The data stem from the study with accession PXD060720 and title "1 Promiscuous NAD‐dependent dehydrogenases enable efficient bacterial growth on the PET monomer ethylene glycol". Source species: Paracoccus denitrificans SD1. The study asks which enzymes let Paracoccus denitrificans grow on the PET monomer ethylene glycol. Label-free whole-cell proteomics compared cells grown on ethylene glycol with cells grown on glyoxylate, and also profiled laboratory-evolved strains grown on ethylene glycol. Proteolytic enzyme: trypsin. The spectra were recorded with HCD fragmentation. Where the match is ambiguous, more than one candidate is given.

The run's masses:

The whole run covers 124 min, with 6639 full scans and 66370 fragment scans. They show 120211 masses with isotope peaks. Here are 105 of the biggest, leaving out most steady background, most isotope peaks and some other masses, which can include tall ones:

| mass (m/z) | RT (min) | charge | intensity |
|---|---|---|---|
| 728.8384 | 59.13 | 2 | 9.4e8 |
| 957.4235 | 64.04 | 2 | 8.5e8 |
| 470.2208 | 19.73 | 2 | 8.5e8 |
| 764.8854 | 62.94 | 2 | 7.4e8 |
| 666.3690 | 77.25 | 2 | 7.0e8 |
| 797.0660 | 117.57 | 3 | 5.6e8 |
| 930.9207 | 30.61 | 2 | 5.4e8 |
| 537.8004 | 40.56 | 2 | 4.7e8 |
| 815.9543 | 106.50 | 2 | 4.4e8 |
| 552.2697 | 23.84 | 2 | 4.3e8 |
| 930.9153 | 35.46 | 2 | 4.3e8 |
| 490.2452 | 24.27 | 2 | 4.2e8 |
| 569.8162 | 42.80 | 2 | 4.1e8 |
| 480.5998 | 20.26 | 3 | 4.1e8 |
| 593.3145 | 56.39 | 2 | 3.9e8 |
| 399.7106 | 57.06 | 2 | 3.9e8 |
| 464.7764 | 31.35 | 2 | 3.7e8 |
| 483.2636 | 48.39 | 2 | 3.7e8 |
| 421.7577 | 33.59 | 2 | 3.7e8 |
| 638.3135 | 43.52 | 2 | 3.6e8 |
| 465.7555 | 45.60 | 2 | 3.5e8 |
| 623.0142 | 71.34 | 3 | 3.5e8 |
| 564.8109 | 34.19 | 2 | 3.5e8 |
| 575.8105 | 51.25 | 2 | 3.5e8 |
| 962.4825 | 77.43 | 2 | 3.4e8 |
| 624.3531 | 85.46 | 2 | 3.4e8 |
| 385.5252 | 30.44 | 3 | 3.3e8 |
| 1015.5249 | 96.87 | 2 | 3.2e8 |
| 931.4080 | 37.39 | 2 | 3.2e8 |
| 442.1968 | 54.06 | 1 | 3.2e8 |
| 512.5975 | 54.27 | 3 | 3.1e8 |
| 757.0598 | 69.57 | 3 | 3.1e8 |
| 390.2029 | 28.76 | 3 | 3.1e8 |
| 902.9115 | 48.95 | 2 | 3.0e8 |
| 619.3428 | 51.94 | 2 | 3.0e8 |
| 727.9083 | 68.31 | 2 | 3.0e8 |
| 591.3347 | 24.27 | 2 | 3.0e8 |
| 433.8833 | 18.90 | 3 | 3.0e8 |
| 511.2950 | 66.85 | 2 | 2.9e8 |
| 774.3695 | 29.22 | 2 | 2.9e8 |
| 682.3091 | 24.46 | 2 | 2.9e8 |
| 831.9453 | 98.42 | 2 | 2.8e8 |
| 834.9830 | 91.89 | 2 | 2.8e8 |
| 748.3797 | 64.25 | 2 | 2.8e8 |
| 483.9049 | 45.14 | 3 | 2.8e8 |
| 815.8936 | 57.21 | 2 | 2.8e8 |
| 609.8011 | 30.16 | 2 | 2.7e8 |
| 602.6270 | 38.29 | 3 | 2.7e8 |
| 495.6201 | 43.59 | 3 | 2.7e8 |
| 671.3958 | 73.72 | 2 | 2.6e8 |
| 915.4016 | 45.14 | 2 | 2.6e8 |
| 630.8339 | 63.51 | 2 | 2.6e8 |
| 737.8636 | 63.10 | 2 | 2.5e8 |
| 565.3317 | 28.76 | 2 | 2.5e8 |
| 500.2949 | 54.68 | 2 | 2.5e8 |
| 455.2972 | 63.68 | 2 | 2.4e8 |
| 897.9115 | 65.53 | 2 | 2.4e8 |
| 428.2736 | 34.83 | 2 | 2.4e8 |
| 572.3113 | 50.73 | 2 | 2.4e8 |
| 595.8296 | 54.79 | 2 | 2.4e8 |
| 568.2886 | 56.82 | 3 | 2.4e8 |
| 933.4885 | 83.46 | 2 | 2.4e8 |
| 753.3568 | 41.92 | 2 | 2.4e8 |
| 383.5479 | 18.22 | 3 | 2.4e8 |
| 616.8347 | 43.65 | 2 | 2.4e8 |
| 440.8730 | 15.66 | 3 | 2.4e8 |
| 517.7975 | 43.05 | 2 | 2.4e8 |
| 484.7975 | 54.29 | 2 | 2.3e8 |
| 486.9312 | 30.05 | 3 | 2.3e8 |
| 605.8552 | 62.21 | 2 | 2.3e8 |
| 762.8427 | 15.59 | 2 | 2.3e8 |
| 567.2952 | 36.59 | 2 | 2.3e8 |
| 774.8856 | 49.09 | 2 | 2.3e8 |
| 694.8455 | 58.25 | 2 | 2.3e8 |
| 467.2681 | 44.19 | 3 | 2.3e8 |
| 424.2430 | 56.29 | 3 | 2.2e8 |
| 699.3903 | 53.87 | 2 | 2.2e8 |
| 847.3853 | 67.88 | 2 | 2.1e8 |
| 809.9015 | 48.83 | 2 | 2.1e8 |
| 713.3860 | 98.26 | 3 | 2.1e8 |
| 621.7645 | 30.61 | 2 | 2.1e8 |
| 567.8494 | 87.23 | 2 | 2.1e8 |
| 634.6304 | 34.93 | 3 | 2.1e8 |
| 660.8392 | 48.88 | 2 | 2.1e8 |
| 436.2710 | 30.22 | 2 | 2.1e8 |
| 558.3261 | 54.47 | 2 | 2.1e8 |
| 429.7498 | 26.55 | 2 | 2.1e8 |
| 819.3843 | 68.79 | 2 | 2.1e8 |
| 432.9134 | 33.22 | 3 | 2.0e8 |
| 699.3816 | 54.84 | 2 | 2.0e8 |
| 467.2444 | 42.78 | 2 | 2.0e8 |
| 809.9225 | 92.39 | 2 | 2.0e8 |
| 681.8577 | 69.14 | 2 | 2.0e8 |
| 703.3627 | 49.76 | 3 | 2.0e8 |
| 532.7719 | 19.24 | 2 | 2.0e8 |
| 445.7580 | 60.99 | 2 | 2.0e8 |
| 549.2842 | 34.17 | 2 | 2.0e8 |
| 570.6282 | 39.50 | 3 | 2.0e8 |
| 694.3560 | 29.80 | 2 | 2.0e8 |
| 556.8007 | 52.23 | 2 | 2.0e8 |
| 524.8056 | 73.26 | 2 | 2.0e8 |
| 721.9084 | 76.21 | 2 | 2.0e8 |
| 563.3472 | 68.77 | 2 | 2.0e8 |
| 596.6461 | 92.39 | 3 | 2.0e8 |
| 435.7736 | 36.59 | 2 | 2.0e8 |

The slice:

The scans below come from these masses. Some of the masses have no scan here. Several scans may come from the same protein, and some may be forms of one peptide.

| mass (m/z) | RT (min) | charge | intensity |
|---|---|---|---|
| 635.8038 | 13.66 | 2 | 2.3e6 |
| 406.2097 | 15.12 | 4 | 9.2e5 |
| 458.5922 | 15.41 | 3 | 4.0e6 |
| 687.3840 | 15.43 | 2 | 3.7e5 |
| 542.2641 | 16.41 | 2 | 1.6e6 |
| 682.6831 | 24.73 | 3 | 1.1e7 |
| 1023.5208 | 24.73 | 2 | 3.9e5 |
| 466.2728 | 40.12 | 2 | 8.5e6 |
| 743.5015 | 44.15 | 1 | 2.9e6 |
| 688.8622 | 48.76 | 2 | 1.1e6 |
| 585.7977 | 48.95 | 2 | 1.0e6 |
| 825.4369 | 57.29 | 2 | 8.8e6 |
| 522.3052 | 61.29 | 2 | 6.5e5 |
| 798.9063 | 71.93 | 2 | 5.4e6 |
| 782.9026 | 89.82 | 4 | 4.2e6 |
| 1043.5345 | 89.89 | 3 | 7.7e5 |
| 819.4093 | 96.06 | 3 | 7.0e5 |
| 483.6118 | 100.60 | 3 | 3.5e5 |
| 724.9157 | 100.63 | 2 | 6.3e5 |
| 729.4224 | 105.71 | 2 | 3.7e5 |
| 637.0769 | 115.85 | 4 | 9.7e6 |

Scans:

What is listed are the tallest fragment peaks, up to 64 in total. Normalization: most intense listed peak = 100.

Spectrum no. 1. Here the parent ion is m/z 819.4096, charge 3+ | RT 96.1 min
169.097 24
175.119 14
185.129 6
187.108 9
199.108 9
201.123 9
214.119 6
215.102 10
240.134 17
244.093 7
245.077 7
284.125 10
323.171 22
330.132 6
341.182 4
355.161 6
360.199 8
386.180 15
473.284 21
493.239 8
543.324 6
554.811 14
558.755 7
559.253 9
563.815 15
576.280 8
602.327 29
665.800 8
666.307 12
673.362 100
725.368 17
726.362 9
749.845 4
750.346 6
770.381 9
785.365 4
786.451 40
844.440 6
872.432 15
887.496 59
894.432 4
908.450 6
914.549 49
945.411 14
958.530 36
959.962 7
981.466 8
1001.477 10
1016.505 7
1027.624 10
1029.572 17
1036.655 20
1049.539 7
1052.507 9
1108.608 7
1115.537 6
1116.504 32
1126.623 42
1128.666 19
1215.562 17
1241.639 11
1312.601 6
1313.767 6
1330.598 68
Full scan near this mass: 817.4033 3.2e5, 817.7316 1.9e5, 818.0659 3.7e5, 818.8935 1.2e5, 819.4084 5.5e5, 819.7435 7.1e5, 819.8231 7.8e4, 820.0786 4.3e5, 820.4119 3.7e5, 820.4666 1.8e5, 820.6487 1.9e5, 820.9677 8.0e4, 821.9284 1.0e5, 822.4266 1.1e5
Best match: TFHPELFEDVDPAATLAEINAR
Conf.: very high, 99%
Lower-ranked matches: n/a
Protein: Periplasmic binding protein (Pden_2567, A1B560)
Fragment annotation: y1+ = 175.119, y3+ = 360.199, y4+ = 473.284, y5+ = 602.327, y6+ = 673.362, y7+ = 786.451, y8+ = 887.496, y9+ = 958.530, y10+ = 1029.572, y11+ = 1126.623, y11++ = 563.815, y12+ = 1241.639, b3+ = 386.180, b6+ = 725.368, b7+ = 872.432, b8+ = 1001.477, b9+ = 1116.504, b9++ = 558.755, b10+ = 1215.562, b11+ = 1330.598, b11++ = 665.800, b13++ = 749.845, b14++ = 785.365, y11-H2O+ = 1108.608, y11-H2O++ = 554.811, b11-H2O+ = 1312.601, a7+ = 844.440, internal PA = 169.097, internal LA = 185.129, internal DV-CO = 187.108, internal DV = 215.102, internal PAA = 240.134, internal ED = 245.077, internal DPA = 284.125, internal DVD = 330.132, internal PAAT = 341.182, internal DPAA = 355.161, b9++ M+1 = 559.253, b11++ M+1 = 666.307, b13++ M+1 = 750.346

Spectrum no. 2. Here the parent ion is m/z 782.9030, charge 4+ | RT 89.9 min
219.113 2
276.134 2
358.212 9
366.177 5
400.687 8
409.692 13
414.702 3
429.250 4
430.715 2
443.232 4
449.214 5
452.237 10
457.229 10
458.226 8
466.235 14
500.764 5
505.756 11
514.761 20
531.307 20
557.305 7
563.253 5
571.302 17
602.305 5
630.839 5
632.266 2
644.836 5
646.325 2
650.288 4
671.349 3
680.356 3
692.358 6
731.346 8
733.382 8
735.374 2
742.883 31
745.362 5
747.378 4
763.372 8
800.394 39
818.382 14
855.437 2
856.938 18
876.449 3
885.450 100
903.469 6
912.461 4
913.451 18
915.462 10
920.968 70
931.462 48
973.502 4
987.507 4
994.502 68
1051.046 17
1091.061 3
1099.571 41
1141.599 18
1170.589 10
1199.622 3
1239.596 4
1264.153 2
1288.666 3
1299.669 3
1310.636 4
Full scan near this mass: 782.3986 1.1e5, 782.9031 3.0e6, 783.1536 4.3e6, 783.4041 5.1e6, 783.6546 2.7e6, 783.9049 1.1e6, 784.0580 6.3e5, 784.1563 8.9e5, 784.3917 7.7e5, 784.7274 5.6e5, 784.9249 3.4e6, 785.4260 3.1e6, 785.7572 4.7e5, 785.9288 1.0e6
Best match: PAPQHAESLPLFAGLDTGRPSAPATDWLGR
Conf.: very high, 99%
Lower-ranked matches: n/a
Protein: Putative transcriptional regulator, MerR family (Pden_1864, A1B367)
Fragment annotation: y4+ = 531.307, y5+ = 646.325, y6+ = 747.378, y8+ = 915.462, y11+ = 1170.589, y13++ = 692.358, y14++ = 742.883, y15++ = 800.394, y16++ = 856.938, y17++ = 885.450, y18++ = 920.968, y19++ = 994.502, y20++ = 1051.046, y21++ = 1099.571, y21+++ = 733.382, y23++ = 1199.622, y24++ = 1264.153, y26+++ = 912.461, y28+++ = 987.507, b6+ = 602.305, b7+ = 731.346, b7++ = 366.177, b8+ = 818.382, b8++ = 409.692, b9+ = 931.462, b9++ = 466.235, b10++ = 514.761, b11+ = 1141.599, b11++ = 571.302, b12+ = 1288.666, b12++ = 644.836, b13++ = 680.356, y17-H2O++ = 876.449, y21-NH3++ = 1091.061, b8-H2O++ = 400.687, b9-H2O+ = 913.451, b9-H2O++ = 457.229, b10-H2O++ = 505.756, b13-H2O++ = 671.349, a9+ = 903.469, internal FA = 219.113, internal FAG = 276.134, internal PLF = 358.212, internal PLFA = 429.250, internal PQHAE = 563.253, internal PQHAES = 650.288

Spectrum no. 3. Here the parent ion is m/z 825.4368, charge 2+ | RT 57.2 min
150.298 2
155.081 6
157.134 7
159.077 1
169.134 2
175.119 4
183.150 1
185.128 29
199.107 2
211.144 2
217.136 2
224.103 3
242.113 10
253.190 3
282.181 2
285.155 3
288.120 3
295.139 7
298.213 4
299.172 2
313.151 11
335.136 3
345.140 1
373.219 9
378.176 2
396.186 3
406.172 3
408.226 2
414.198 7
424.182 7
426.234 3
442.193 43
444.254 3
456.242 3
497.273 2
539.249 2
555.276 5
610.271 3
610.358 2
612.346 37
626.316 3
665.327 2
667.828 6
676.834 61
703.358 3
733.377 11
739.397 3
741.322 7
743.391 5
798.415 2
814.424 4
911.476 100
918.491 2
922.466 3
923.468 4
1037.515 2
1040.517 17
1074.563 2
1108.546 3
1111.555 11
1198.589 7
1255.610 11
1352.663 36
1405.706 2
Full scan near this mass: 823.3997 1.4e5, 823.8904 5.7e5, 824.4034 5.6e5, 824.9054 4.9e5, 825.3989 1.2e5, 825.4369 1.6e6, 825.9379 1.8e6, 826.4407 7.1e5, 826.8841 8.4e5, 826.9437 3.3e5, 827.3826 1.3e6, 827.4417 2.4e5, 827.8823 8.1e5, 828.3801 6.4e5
Best match: LALPGSAEPAMPAAPTR
Conf.: very high, 99%
Lower-ranked matches: n/a
Protein: Putative transcriptional regulator, MerR family (Pden_1864, A1B367)
Fragment annotation: y1+ = 175.119, y3+ = 373.219, y4+ = 444.254, y6+ = 612.346, y7+ = 743.391, y8+ = 814.424, y9+ = 911.476, y9++ = 456.242, y10+ = 1040.517, y11+ = 1111.555, y12+ = 1198.589, y13+ = 1255.610, y14+ = 1352.663, y14++ = 676.834, y15++ = 733.377, b2+ = 185.128, b3+ = 298.213, b7+ = 610.358, b8+ = 739.397, y14-H2O++ = 667.828, a2+ = 157.134, internal PG = 155.081, internal SA = 159.077, internal LP-CO = 183.150, internal PT = 199.107, internal LP = 211.144, internal PGS-H2O = 224.103, internal PGS = 242.113, internal ALP = 282.181, internal SAE = 288.120, internal PGSA = 313.151, internal GSAE = 345.140, internal PGSAE = 442.193, internal PGSAEP = 539.249

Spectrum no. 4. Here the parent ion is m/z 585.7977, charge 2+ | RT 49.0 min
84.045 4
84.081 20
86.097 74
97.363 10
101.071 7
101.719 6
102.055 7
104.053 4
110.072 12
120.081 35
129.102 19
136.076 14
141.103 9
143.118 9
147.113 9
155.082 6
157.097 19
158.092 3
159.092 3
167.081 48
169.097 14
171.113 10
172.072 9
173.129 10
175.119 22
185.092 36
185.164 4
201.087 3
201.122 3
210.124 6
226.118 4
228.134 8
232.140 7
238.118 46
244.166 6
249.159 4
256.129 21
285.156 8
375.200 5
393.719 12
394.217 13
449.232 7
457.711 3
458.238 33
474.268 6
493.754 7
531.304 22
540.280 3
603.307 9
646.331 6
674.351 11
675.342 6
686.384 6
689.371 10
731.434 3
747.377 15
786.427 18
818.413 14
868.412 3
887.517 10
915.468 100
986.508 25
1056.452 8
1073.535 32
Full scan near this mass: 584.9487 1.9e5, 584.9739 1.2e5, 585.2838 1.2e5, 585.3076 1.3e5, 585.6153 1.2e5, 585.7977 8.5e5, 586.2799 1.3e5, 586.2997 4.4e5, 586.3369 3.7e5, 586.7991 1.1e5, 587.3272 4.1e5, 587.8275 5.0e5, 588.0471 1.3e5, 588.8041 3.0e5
Against scan 2, this peptide measures about 1958.00 Da lighter. Recurring here: that scan's y4+, y5+, y6+ and y8+.
Best match: PSAPATDWLGR
Conf.: very high, 99%
Lower-ranked matches: n/a
Protein: Putative transcriptional regulator, MerR family (Pden_1864, A1B367)
Fragment annotation: y1+ = 175.119, y2+ = 232.140, y4+ = 531.304, y5+ = 646.331, y6+ = 747.377, y7+ = 818.413, y8+ = 915.468, y8++ = 458.238, y9+ = 986.508, y9++ = 493.754, y10+ = 1073.535, b2+ = 185.092, b3+ = 256.129, y1-NH3+ = 158.092, y8-H2O++ = 449.232, b2-H2O+ = 167.081, b3-H2O+ = 238.118, a2+ = 157.097, a3+ = 228.134, internal AP-CO = 141.103, internal LG-CO = 143.118, internal AP = 169.097, internal LG = 171.113, immonium L/I = 86.097, immonium W = 159.092

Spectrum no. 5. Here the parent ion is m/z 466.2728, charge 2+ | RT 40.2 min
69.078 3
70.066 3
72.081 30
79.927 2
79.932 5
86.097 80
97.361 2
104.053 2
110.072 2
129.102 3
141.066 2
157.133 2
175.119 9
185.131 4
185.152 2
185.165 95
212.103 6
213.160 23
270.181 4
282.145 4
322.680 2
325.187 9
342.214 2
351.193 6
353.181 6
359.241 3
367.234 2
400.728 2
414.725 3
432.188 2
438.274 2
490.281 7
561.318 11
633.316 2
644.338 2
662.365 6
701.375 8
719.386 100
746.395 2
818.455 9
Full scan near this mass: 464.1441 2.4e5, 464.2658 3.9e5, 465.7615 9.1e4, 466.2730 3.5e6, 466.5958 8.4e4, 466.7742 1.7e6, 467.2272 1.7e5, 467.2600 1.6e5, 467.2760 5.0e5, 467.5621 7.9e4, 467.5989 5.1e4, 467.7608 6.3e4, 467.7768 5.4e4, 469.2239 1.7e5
Best match: LVGTAMALR
Conf.: very high, 99%
Lower-ranked matches: n/a
Protein: Putative transcriptional regulator, MerR family (Pden_1864, A1B367)
Fragment annotation: y1+ = 175.119, y3+ = 359.241, y4+ = 490.281, y5+ = 561.318, y6+ = 662.365, y7+ = 719.386, y8+ = 818.455, b2+ = 213.160, b3+ = 270.181, b7+ = 644.338, y3-NH3+ = 342.214, y6-H2O++ = 322.680, y7-H2O+ = 701.375, y7-H2O++ = 351.193, y8-H2O++ = 400.728, a2+ = 185.165, immonium V = 72.081, immonium L/I = 86.097, immonium M = 104.053

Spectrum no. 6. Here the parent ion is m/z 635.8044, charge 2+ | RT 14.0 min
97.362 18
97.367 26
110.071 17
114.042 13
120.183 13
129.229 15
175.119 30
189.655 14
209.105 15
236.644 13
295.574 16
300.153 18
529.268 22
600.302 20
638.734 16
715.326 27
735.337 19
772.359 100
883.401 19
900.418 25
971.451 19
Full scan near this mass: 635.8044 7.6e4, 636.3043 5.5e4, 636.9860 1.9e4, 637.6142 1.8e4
Best match: LGEAQGDAGPAER
Conf.: very high, 99%
Lower-ranked matches: n/a
Protein: Putative transcriptional regulator, MerR family (Pden_1864, A1B367)
Fragment annotation: y1+ = 175.119, y5+ = 529.268, y6+ = 600.302, y7+ = 715.326, y8+ = 772.359, y9+ = 900.418, y10+ = 971.451, b3+ = 300.153, y9-NH3+ = 883.401

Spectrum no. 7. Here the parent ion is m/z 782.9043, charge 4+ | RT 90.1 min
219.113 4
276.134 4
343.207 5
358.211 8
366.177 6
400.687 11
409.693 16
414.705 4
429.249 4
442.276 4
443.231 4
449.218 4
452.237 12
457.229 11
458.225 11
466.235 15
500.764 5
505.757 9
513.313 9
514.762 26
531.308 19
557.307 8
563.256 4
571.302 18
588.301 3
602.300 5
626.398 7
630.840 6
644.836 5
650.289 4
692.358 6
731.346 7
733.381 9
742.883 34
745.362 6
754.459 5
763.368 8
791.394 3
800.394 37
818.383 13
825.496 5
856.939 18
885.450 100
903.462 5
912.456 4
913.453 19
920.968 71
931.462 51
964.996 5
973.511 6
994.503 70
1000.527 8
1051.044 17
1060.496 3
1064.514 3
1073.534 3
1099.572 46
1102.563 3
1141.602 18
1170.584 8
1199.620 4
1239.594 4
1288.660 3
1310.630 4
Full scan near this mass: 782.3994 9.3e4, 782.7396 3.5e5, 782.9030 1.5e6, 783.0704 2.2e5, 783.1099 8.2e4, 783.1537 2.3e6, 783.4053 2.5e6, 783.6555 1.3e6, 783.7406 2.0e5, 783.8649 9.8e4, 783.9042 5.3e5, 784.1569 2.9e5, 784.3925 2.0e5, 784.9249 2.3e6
The same precursor as scan 2 and at about the same time. Shared peaks include that scan's y16++, y17++, y18++, y19++, y20++, y21++, y21+++ and y23++.
Best match: PAPQHAESLPLFAGLDTGRPSAPATDWLGR
Conf.: very high, 99%
Lower-ranked matches: n/a
Protein: Putative transcriptional regulator, MerR family (Pden_1864, A1B367)
Fragment annotation: y4+ = 531.308, y10+ = 1073.534, y11+ = 1170.584, y13++ = 692.358, y14++ = 742.883, y15++ = 800.394, y16++ = 856.939, y17++ = 885.450, y18++ = 920.968, y19++ = 994.503, y20++ = 1051.044, y21++ = 1099.572, y21+++ = 733.381, y23++ = 1199.620, b6+ = 602.300, b7+ = 731.346, b7++ = 366.177, b8+ = 818.383, b8++ = 409.693, b9+ = 931.462, b9++ = 466.235, b10++ = 514.762, b11+ = 1141.602, b11++ = 571.302, b12+ = 1288.660, b12++ = 644.836, y15-H2O++ = 791.394, b8-H2O++ = 400.687, b9-H2O+ = 913.453, b9-H2O++ = 457.229, b10-H2O++ = 505.757, a9+ = 903.462, internal FA = 219.113, internal FAG = 276.134, internal PLF = 358.211, internal PLFA = 429.249, internal PQHAE = 563.256, internal PQHAES = 650.289

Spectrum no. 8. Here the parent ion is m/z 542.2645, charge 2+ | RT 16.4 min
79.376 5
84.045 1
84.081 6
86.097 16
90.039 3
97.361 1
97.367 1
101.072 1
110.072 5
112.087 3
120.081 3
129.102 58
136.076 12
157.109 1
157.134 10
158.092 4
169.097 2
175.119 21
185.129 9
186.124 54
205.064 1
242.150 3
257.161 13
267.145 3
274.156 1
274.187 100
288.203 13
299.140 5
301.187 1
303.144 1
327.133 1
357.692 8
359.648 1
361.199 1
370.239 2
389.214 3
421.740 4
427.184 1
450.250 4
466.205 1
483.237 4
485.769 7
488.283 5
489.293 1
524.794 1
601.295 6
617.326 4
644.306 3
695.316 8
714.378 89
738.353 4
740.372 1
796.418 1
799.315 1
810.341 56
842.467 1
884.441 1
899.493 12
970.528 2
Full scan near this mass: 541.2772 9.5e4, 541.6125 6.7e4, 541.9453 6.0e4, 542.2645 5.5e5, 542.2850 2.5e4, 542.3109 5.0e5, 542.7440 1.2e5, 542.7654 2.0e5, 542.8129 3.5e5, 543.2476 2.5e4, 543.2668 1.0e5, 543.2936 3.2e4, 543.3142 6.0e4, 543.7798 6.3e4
Best match: YYRPDDVR
Conf.: very high, 99%
Lower-ranked matches: n/a
Protein: Putative transcriptional regulator, MerR family (Pden_1864, A1B367)
Fragment annotation: y1+ = 175.119, y2+ = 274.187, y3+ = 389.214, y5+ = 601.295, b2+ = 327.133, b3+ = 483.237, b5+ = 695.316, b6+ = 810.341, y1-H2O+ = 157.109, y1-NH3+ = 158.092, y2-NH3+ = 257.161, y6-NH3+ = 740.372, b3-NH3+ = 466.205, a2+ = 299.140, internal PDDV = 427.184, immonium R-NH3 = 112.087, immonium Y = 136.076
Probably co-isolated: LAGKPEAEIR, 2+, precursor 542.31. Ions: b2+ = 185.129, b3+ = 242.150, y2+ = 288.203, y4+ = 488.283, y5+ = 617.326, y6+ = 714.378, b8+ = 796.418, y8+ = 899.493, y9+ = 970.528

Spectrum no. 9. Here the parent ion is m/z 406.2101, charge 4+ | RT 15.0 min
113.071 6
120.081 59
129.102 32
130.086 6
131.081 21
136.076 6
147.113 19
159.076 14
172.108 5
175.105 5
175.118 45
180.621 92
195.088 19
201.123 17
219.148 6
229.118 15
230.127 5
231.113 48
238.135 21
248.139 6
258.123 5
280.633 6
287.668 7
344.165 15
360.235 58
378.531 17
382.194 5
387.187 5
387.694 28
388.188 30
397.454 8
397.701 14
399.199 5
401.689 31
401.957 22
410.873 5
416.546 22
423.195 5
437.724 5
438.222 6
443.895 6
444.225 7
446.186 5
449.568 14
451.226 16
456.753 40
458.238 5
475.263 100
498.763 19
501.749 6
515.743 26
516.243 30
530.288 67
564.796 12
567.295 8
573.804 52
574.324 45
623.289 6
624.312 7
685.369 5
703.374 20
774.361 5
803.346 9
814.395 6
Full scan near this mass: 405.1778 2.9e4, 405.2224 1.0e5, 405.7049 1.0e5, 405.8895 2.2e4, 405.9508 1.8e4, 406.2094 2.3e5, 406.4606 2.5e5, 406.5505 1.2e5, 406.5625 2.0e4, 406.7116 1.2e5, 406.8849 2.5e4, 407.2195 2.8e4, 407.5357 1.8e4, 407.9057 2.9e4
Best match: none found

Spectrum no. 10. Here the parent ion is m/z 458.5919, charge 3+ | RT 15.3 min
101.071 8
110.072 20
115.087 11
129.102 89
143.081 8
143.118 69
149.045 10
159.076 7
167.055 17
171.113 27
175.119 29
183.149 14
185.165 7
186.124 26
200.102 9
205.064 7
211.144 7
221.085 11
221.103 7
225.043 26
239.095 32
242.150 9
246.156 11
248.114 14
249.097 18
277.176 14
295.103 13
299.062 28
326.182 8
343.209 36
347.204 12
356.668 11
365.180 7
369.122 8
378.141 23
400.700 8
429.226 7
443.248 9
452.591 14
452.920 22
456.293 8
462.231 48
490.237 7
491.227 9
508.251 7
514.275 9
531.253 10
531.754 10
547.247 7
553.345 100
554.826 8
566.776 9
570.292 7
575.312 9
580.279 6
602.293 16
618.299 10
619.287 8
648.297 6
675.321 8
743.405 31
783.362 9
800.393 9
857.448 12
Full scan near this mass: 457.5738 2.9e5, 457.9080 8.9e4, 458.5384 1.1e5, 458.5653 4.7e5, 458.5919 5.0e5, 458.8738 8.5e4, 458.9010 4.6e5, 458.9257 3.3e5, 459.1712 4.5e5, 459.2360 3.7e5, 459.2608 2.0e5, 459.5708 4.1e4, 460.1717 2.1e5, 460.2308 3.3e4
Best match: QHELQGKPLPAR
Conf.: very high, 99%
Lower-ranked matches: n/a
Protein: Putative transcriptional regulator, MerR family (Pden_1864, A1B367)
Fragment annotation: y1+ = 175.119, y2+ = 246.156, y3+ = 343.209, y4+ = 456.293, y5+ = 553.345, y5++ = 277.176, y10++ = 554.826, b4+ = 508.251, y3-NH3+ = 326.182, b2-H2O+ = 248.114, b2-NH3+ = 249.097, b3-NH3+ = 378.141, b4-H2O+ = 490.237, b4-NH3+ = 491.227, b5-H2O+ = 618.299, b5-NH3+ = 619.287, b6-H2O+ = 675.321, a1+ = 101.071, parent-H2O+++ = 452.591, parent-NH3+++ = 452.920, immonium H = 110.072

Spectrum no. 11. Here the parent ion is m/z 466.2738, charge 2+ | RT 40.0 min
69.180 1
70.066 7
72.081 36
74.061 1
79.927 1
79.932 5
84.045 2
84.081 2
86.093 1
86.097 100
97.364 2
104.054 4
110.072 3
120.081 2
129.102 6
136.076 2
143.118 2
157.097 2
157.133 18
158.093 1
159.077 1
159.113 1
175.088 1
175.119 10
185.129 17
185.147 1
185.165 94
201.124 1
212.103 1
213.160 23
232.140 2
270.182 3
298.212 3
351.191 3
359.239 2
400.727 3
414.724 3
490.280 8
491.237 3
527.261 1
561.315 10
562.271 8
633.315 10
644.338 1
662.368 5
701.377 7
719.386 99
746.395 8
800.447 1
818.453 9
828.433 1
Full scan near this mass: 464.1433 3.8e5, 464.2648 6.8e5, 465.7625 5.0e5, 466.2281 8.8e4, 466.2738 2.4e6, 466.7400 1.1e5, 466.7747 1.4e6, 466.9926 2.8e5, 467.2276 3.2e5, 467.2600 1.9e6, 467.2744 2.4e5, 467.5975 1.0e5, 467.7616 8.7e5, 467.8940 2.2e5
Same precursor as scan 5 and at about the same time. Shared peaks include that scan's b7+, y1+, y3+, y4+, y5+, y6+, y7+ and y8+.
Best match: LVGTAMALR
Conf.: very high, 99%
Lower-ranked matches: n/a
Protein: Putative transcriptional regulator, MerR family (Pden_1864, A1B367)
Fragment annotation: y1+ = 175.119, y3+ = 359.239, y4+ = 490.280, y5+ = 561.315, y6+ = 662.368, y7+ = 719.386, y8+ = 818.453, b2+ = 213.160, b3+ = 270.182, b7+ = 644.338, y1-NH3+ = 158.093, y7-H2O+ = 701.377, y7-H2O++ = 351.191, y8-H2O+ = 800.447, y8-H2O++ = 400.727, a2+ = 185.165, internal VG-CO = 129.102, internal VG = 157.097, internal GT = 159.077, immonium V = 72.081, immonium T = 74.061, immonium L/I = 86.097, immonium M = 104.054
Probably co-isolated: ALLAAMQGR, 2+, precursor 465.76. Ions: b2+ = 185.129, y2+ = 232.140, b3+ = 298.212, y4+ = 491.237, y6+ = 633.315, y7+ = 746.395

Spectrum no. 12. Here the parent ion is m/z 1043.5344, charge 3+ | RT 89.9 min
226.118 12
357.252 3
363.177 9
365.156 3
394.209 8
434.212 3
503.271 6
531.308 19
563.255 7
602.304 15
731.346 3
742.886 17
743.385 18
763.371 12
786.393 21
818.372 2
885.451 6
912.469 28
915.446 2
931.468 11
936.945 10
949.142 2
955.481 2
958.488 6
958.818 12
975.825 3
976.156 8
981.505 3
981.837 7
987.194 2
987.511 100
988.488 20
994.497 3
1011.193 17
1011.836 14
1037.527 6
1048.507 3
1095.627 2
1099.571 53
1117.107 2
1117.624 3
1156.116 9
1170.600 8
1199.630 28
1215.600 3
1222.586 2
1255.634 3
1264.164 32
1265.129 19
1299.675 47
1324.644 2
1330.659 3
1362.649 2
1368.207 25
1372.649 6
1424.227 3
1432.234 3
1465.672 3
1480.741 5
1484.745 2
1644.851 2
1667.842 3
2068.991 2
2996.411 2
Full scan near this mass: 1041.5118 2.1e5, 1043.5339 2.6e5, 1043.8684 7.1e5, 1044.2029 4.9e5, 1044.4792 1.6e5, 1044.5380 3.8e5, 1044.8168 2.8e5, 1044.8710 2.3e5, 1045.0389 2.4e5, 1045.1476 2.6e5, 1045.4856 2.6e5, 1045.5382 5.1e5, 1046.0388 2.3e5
Same neutral mass as scan 2, in a different charge state and at about the same time. The peaks in common include that scan's y11+, y14++, y17++, y19++, y21++, y23++, y24++ and y28+++.
Best match: PAPQHAESLPLFAGLDTGRPSAPATDWLGR
Conf.: high, 90%
Lower-ranked matches: n/a
Protein: Putative transcriptional regulator, MerR family (Pden_1864, A1B367)
Fragment annotation: y4+ = 531.308, y11+ = 1170.600, y14+ = 1484.745, y14++ = 742.886, y17++ = 885.451, y19++ = 994.497, y21++ = 1099.571, y23++ = 1199.630, y24++ = 1264.164, y26++ = 1368.207, y27++ = 1432.234, y28++ = 1480.741, y28+++ = 987.511, y29+++ = 1011.193, b4+ = 394.209, b6+ = 602.304, b7+ = 731.346, b8+ = 818.372, b9+ = 931.468, b16+ = 1644.851, b23++ = 1156.116, b26++ = 1299.675, y18-NH3++ = 912.469, y24-NH3++ = 1255.634, parent-H2O+++ = 1037.527, internal PQ = 226.118, internal PQH = 363.177, internal APQH = 434.212, internal PQHAE = 563.255, y14++ M+1 = 743.385

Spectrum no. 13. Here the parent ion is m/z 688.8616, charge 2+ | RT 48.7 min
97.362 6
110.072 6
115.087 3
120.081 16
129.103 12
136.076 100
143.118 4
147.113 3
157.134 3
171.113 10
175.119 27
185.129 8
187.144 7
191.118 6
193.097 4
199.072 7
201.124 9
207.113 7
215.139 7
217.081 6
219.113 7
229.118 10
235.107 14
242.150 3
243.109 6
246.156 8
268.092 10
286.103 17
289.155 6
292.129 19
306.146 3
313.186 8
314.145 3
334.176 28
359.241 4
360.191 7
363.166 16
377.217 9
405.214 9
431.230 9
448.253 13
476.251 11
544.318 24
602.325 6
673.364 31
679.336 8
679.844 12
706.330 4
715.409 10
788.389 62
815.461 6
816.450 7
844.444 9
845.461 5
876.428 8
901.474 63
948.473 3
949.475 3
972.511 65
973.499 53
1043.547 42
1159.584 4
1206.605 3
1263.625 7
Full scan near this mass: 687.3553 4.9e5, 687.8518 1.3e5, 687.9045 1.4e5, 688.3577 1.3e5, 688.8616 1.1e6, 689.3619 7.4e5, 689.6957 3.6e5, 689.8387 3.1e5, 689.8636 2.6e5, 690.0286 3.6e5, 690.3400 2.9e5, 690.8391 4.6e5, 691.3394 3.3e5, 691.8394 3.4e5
Best match: LGYAALDEGQIAR
Conf.: very high, 99%
Lower-ranked matches: n/a
Protein: Transcriptional regulator, GntR family (Pden_1434, A1B1Z1)
Fragment annotation: y1+ = 175.119, y2+ = 246.156, y3+ = 359.241, y5+ = 544.318, y6+ = 673.364, y7+ = 788.389, y8+ = 901.474, y9+ = 972.511, y10+ = 1043.547, y11+ = 1206.605, y12+ = 1263.625, b2+ = 171.113, b3+ = 334.176, b4+ = 405.214, b5+ = 476.251, a2+ = 143.118, a4+ = 377.217, a5+ = 448.253, internal AL-CO = 157.134, internal AL = 185.129, internal LD-CO = 201.124, internal YA-CO = 207.113, internal LD = 229.118, internal YA = 235.107, internal QI = 242.150, internal GYA = 292.129, internal YAA = 306.146, internal QIA = 313.186, internal GYAA = 363.166, immonium Y = 136.076

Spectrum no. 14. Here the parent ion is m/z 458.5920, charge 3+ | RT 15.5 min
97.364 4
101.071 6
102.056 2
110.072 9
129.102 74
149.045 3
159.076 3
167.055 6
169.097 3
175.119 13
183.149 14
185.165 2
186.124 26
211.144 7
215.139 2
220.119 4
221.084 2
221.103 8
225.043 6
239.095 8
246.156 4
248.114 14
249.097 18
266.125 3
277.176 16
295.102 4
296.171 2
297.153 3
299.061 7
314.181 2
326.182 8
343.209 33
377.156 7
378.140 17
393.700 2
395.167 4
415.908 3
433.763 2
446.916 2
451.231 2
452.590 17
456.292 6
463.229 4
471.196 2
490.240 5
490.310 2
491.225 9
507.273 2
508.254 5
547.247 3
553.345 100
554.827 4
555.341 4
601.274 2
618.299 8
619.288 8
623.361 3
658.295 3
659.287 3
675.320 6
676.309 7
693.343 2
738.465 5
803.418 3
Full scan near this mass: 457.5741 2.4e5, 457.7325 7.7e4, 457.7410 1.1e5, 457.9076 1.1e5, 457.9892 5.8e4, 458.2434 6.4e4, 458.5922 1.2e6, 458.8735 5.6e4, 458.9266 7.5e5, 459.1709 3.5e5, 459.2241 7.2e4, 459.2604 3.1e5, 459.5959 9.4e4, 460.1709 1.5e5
Same precursor as scan 10 and at about the same time. Shared peaks include that scan's b4+, y1+, y2+, y3+, y4+, y5+, y5++ and y10++.
Best match: QHELQGKPLPAR
Conf.: very high, 99%
Lower-ranked matches: n/a
Protein: Putative transcriptional regulator, MerR family (Pden_1864, A1B367)
Fragment annotation: y1+ = 175.119, y2+ = 246.156, y3+ = 343.209, y4+ = 456.292, y5+ = 553.345, y5++ = 277.176, y7+ = 738.465, y8++ = 433.763, y9++ = 490.310, y10++ = 554.827, y11++ = 623.361, y11+++ = 415.908, b2+ = 266.125, b3+ = 395.167, b4+ = 508.254, y3-NH3+ = 326.182, b2-H2O+ = 248.114, b2-NH3+ = 249.097, b3-H2O+ = 377.156, b3-NH3+ = 378.140, b4-H2O+ = 490.240, b4-NH3+ = 491.225, b5-H2O+ = 618.299, b5-NH3+ = 619.288, b6-H2O+ = 675.320, b6-NH3+ = 676.309, b7-H2O+ = 803.418, b8-NH3++ = 451.231, a1+ = 101.071, parent-H2O+++ = 452.590, internal PA = 169.097, internal PL-CO = 183.149, internal GK = 186.124, internal PL = 211.144, internal QGK = 314.181, immonium E = 102.056, immonium H = 110.072

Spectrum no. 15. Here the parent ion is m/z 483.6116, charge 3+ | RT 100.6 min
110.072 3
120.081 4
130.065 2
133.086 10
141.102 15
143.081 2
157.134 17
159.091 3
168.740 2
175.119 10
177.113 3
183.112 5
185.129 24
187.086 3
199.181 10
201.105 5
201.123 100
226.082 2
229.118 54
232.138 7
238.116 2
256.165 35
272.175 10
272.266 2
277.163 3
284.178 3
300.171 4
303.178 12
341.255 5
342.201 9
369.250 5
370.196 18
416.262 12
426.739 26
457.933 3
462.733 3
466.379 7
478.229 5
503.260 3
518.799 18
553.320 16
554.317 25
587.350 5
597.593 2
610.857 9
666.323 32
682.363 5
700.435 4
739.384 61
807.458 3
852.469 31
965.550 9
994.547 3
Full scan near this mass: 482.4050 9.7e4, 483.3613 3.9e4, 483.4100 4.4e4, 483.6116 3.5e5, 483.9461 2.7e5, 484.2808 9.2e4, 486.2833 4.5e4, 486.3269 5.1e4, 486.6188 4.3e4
Best match: DLLAALLGEHLAGR
Conf.: very high, 99%
Lower-ranked matches: n/a
Protein: Transcriptional regulator, GntR family (Pden_1434, A1B1Z1)
Fragment annotation: y1+ = 175.119, y2+ = 232.138, y3+ = 303.178, y4+ = 416.262, y5+ = 553.320, y5++ = 277.163, y6+ = 682.363, y7+ = 739.384, y7++ = 370.196, y8+ = 852.469, y8++ = 426.739, y9+ = 965.550, y10++ = 518.799, y11++ = 554.317, y12++ = 610.857, b2+ = 229.118, b3+ = 342.201, a2+ = 201.123, internal AA = 143.081, internal LA-CO = 157.134, internal LA = 185.129, internal LAA = 256.165, internal LLAA = 369.250, immonium H = 110.072

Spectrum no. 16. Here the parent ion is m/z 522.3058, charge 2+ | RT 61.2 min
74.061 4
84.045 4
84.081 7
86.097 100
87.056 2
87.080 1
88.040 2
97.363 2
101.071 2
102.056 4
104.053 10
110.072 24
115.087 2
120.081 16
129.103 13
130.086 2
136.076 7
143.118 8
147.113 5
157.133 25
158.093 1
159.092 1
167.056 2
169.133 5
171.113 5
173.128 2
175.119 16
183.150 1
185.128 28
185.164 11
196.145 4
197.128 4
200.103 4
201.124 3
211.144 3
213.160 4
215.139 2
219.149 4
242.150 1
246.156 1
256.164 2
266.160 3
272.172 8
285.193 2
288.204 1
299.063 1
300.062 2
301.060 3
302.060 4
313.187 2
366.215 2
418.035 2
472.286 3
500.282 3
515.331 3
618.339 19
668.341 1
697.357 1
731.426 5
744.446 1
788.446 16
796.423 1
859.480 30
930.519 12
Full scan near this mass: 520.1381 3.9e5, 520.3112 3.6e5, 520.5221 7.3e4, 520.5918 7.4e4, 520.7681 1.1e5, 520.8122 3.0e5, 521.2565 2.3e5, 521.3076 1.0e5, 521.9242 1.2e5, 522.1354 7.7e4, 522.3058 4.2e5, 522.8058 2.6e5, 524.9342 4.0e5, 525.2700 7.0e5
Best match: LAAGLCQVLR
Conf.: high, 90%
Lower-ranked matches: n/a
Protein: Putative transcriptional regulator, MerR family (Pden_1864, A1B367)
Fragment annotation: y1+ = 175.119, y2+ = 288.204, y4+ = 515.331, y5+ = 618.339, y6+ = 731.426, y6++ = 366.215, y7+ = 788.446, y8+ = 859.480, y9+ = 930.519, b2+ = 185.128, b3+ = 256.164, b4+ = 313.187, y1-NH3+ = 158.093, a2+ = 157.133, a4+ = 285.193, internal GL-CO = 143.118, internal GL = 171.113, internal VL-CO = 185.164, internal AAG = 200.103, internal VL = 213.160, internal AGL = 242.150, immonium Q-NH3 = 84.045, immonium L/I = 86.097, immonium Q = 101.071

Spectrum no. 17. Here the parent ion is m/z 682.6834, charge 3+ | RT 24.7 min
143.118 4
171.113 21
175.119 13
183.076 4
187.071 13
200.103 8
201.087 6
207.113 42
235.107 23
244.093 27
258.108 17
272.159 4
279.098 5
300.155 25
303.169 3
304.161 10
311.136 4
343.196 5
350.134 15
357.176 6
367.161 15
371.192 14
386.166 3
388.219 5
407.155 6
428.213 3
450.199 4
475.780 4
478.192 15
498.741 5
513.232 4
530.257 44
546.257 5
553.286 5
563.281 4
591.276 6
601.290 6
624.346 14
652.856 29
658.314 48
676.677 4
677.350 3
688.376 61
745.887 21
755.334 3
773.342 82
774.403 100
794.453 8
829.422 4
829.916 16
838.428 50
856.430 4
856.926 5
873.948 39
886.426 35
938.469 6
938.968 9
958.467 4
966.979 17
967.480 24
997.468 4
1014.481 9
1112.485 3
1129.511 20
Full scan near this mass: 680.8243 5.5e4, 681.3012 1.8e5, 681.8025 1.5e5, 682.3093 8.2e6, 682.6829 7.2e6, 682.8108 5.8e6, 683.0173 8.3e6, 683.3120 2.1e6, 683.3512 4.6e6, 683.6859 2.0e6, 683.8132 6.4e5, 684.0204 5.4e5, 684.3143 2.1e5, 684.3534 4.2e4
Best match: LGEAQGDAGPAERPAPSPAVR
Conf.: very high, 99%
Lower-ranked matches: n/a
Protein: Putative transcriptional regulator, MerR family (Pden_1864, A1B367)
Fragment annotation: y1+ = 175.119, y8+ = 794.453, y9++ = 475.780, y12++ = 624.346, y13++ = 652.856, y14++ = 688.376, y15++ = 745.887, y16++ = 774.403, y17++ = 838.428, y18++ = 873.948, y19++ = 938.469, y20++ = 966.979, b2+ = 171.113, b3+ = 300.155, b4+ = 371.192, y17-H2O++ = 829.422, y17-NH3++ = 829.916, y20-NH3++ = 958.467, a2+ = 143.118, a3+ = 272.159, a4+ = 343.196, parent-H2O+++ = 676.677, internal EA-H2O = 183.076, internal GE = 187.071, internal AQ = 200.103, internal EA = 201.087, internal GDA = 244.093, internal GEA = 258.108, internal GEAQ = 386.166, y19++ M+1 = 938.968, y20++ M+1 = 967.480
Probably co-isolated: AYDQIDGAPEER, 2+, precursor 682.31. Ions: b2+ = 235.107, y2+ = 304.161, b3+ = 350.134, b4+ = 478.192, y4+ = 530.257, b5+ = 591.276, y5+ = 601.290, y6+ = 658.314, y7+ = 773.342, y8+ = 886.426, y9+ = 1014.481, y10+ = 1129.511

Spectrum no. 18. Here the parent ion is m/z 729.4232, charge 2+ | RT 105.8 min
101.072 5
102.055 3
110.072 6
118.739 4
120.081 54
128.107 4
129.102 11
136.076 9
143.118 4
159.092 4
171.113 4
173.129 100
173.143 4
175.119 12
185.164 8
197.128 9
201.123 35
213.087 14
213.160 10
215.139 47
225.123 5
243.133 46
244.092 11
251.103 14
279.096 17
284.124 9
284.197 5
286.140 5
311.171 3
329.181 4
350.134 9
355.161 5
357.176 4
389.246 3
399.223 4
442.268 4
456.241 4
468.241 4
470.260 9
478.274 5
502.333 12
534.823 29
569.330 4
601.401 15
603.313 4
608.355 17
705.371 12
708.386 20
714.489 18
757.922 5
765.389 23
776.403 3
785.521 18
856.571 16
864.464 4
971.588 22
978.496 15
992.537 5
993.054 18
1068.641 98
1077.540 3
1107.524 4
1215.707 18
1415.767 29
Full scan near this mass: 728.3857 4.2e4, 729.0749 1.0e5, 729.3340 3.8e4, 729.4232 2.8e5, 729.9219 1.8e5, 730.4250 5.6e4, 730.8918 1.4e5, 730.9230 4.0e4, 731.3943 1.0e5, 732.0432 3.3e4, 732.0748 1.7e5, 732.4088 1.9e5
Best match: EIFPDAALVLLTR
Conf.: very high, 99%
Lower-ranked matches: n/a
Protein: Sulfotransferase (Pden_0667, A1AZT5)
Fragment annotation: y1+ = 175.119, y3+ = 389.246, y4+ = 502.333, y5+ = 601.401, y6+ = 714.489, y7+ = 785.521, y8+ = 856.571, y9+ = 971.588, y10+ = 1068.641, y10++ = 534.823, y11+ = 1215.707, y11++ = 608.355, b2+ = 243.133, b2-H2O+ = 225.123, a1+ = 102.055, a2+ = 215.139, internal LV-CO = 185.164, internal PD = 213.087, internal LV = 213.160, internal PDA = 284.124, internal ALV = 284.197, internal PDAA = 355.161, internal PDAAL = 468.241, immonium F = 120.081

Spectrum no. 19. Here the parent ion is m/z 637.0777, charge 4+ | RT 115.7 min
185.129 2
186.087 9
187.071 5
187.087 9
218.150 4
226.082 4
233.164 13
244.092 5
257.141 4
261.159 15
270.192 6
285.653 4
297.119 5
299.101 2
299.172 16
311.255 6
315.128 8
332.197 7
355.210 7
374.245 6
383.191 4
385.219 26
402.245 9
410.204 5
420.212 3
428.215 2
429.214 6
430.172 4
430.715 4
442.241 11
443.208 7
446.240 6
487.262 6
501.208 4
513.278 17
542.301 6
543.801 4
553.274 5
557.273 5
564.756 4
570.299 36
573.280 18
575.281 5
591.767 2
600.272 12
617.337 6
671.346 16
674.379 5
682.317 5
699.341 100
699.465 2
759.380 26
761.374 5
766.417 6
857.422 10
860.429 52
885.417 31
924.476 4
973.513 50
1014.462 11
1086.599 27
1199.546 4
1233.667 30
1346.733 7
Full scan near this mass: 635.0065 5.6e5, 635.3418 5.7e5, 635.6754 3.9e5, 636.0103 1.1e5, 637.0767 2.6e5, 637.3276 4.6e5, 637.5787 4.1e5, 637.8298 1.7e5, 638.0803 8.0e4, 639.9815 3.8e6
Best match: unidentified

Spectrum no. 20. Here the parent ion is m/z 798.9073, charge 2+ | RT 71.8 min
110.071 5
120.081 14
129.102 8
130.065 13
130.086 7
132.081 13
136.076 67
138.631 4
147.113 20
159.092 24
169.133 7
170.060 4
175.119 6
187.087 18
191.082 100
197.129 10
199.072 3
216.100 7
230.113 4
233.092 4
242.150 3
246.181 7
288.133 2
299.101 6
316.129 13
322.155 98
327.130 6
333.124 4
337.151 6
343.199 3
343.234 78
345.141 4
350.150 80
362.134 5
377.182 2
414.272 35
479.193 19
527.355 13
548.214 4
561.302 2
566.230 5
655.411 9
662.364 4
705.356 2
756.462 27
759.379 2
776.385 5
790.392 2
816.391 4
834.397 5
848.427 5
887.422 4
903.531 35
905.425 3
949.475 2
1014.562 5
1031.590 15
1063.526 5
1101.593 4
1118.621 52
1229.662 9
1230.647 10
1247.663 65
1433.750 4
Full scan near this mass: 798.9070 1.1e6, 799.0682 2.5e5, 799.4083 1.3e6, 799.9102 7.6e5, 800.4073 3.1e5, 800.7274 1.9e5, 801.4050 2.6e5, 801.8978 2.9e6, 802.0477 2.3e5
Best match: YWESQFTQLAPVK
Conf.: very high, 99%
Lower-ranked matches: n/a
Protein: Putative transcriptional regulator, MerR family (Pden_1864, A1B367)
Fragment annotation: y1+ = 147.113, y2+ = 246.181, y3+ = 343.234, y4+ = 414.272, y5+ = 527.355, y6+ = 655.411, y7+ = 756.462, y8+ = 903.531, y9+ = 1031.590, y10+ = 1118.621, y11+ = 1247.663, y12+ = 1433.750, b2+ = 350.150, b3+ = 479.193, b4+ = 566.230, y1-H2O+ = 129.102, y1-NH3+ = 130.086, y9-NH3+ = 1014.562, y10-NH3+ = 1101.593, y11-H2O+ = 1229.662, y11-NH3+ = 1230.647, b4-H2O+ = 548.214, a2+ = 322.155, parent-NH3++ = 790.392, internal PV-CO = 169.133, internal PV = 197.129, internal SQ = 216.100, internal TQ = 230.113, internal QL = 242.150, internal WE-CO = 288.133, internal WE = 316.129, internal ESQ-H2O = 327.130, internal TQL = 343.199, internal ESQ = 345.141, internal QFT = 377.182, immonium F = 120.081, immonium Y = 136.076, immonium W = 159.092

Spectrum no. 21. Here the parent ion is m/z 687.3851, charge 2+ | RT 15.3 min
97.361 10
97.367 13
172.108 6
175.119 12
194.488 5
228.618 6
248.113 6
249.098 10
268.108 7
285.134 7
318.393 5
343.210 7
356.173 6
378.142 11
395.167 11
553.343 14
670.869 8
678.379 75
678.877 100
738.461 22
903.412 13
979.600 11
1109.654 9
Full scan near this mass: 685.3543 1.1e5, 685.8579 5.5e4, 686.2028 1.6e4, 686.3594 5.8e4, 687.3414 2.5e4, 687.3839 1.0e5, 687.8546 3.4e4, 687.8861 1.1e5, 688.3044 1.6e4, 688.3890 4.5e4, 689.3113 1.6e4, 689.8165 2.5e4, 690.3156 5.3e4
Same neutral mass as scan 14, in a different charge state and at about the same time. The peaks in common include scan 14's b3+, y1+, y3+, y5+ and y7+.
Best match: QHELQGKPLPAR
Conf.: high, 90%
Lower-ranked matches: n/a
Protein: Putative transcriptional regulator, MerR family (Pden_1864, A1B367)
Fragment annotation: y1+ = 175.119, y3+ = 343.210, y5+ = 553.343, y7+ = 738.461, y9+ = 979.600, b3+ = 395.167, b2-H2O+ = 248.113, b2-NH3+ = 249.098, b3-NH3+ = 378.142, parent-H2O++ = 678.379, parent-NH3++ = 678.877

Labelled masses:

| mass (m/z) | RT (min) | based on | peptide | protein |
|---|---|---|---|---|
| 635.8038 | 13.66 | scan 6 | LGEAQGDAGPAER | Putative transcriptional regulator, MerR family (A1B367) |
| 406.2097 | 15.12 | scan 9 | not assigned | - |
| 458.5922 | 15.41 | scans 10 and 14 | QHELQGKPLPAR | Putative transcriptional regulator, MerR family (A1B367) |
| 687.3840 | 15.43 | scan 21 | QHELQGKPLPAR | Putative transcriptional regulator, MerR family (A1B367) |
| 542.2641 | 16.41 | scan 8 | YYRPDDVR | Putative transcriptional regulator, MerR family (A1B367) |
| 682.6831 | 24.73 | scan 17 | LGEAQGDAGPAERPAPSPAVR | Putative transcriptional regulator, MerR family (A1B367) |
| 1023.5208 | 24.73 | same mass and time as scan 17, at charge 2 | LGEAQGDAGPAERPAPSPAVR | Putative transcriptional regulator, MerR family (A1B367) |
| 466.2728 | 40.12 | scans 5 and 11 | LVGTAMALR | Putative transcriptional regulator, MerR family (A1B367) |
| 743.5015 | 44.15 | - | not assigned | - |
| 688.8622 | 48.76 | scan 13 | LGYAALDEGQIAR | Transcriptional regulator, GntR family (A1B1Z1) |
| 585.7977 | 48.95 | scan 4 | PSAPATDWLGR | Putative transcriptional regulator, MerR family (A1B367) |
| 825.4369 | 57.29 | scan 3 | LALPGSAEPAMPAAPTR | Putative transcriptional regulator, MerR family (A1B367) |
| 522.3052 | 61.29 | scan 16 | LAAGLCQVLR | Putative transcriptional regulator, MerR family (A1B367) |
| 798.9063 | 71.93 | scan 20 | YWESQFTQLAPVK | Putative transcriptional regulator, MerR family (A1B367) |
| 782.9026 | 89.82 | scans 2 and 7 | PAPQHAESLPLFAGLDTGRPSAPATDWLGR | Putative transcriptional regulator, MerR family (A1B367) |
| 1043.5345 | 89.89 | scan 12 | PAPQHAESLPLFAGLDTGRPSAPATDWLGR | Putative transcriptional regulator, MerR family (A1B367) |
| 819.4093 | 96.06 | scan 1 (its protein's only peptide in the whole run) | TFHPELFEDVDPAATLAEINAR | Periplasmic binding protein (A1B560) (rests on one peptide) |
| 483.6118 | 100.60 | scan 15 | DLLAALLGEHLAGR | Transcriptional regulator, GntR family (A1B1Z1) |
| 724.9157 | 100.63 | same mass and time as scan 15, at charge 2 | DLLAALLGEHLAGR | Transcriptional regulator, GntR family (A1B1Z1) |
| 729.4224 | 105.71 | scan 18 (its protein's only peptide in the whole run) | EIFPDAALVLLTR | Sulfotransferase (A1AZT5) (rests on one peptide) |
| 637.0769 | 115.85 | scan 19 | not assigned | - |

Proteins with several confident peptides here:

- Scans 2, 3, 4, 5, 6, 7, 8, 10, 11, 12, 14, 16, 17, 20 and 21: 10 peptides of Putative transcriptional regulator, MerR family (Pden_1864, A1B367). These scans cover residues 27-39, 46-63, 92-129 and 139-189 of its 201 residues.
- Scans 13 and 15: 2 peptides of Transcriptional regulator, GntR family (Pden_1434, A1B1Z1). These scans cover residues 391-404 and 457-469 of its 480 residues.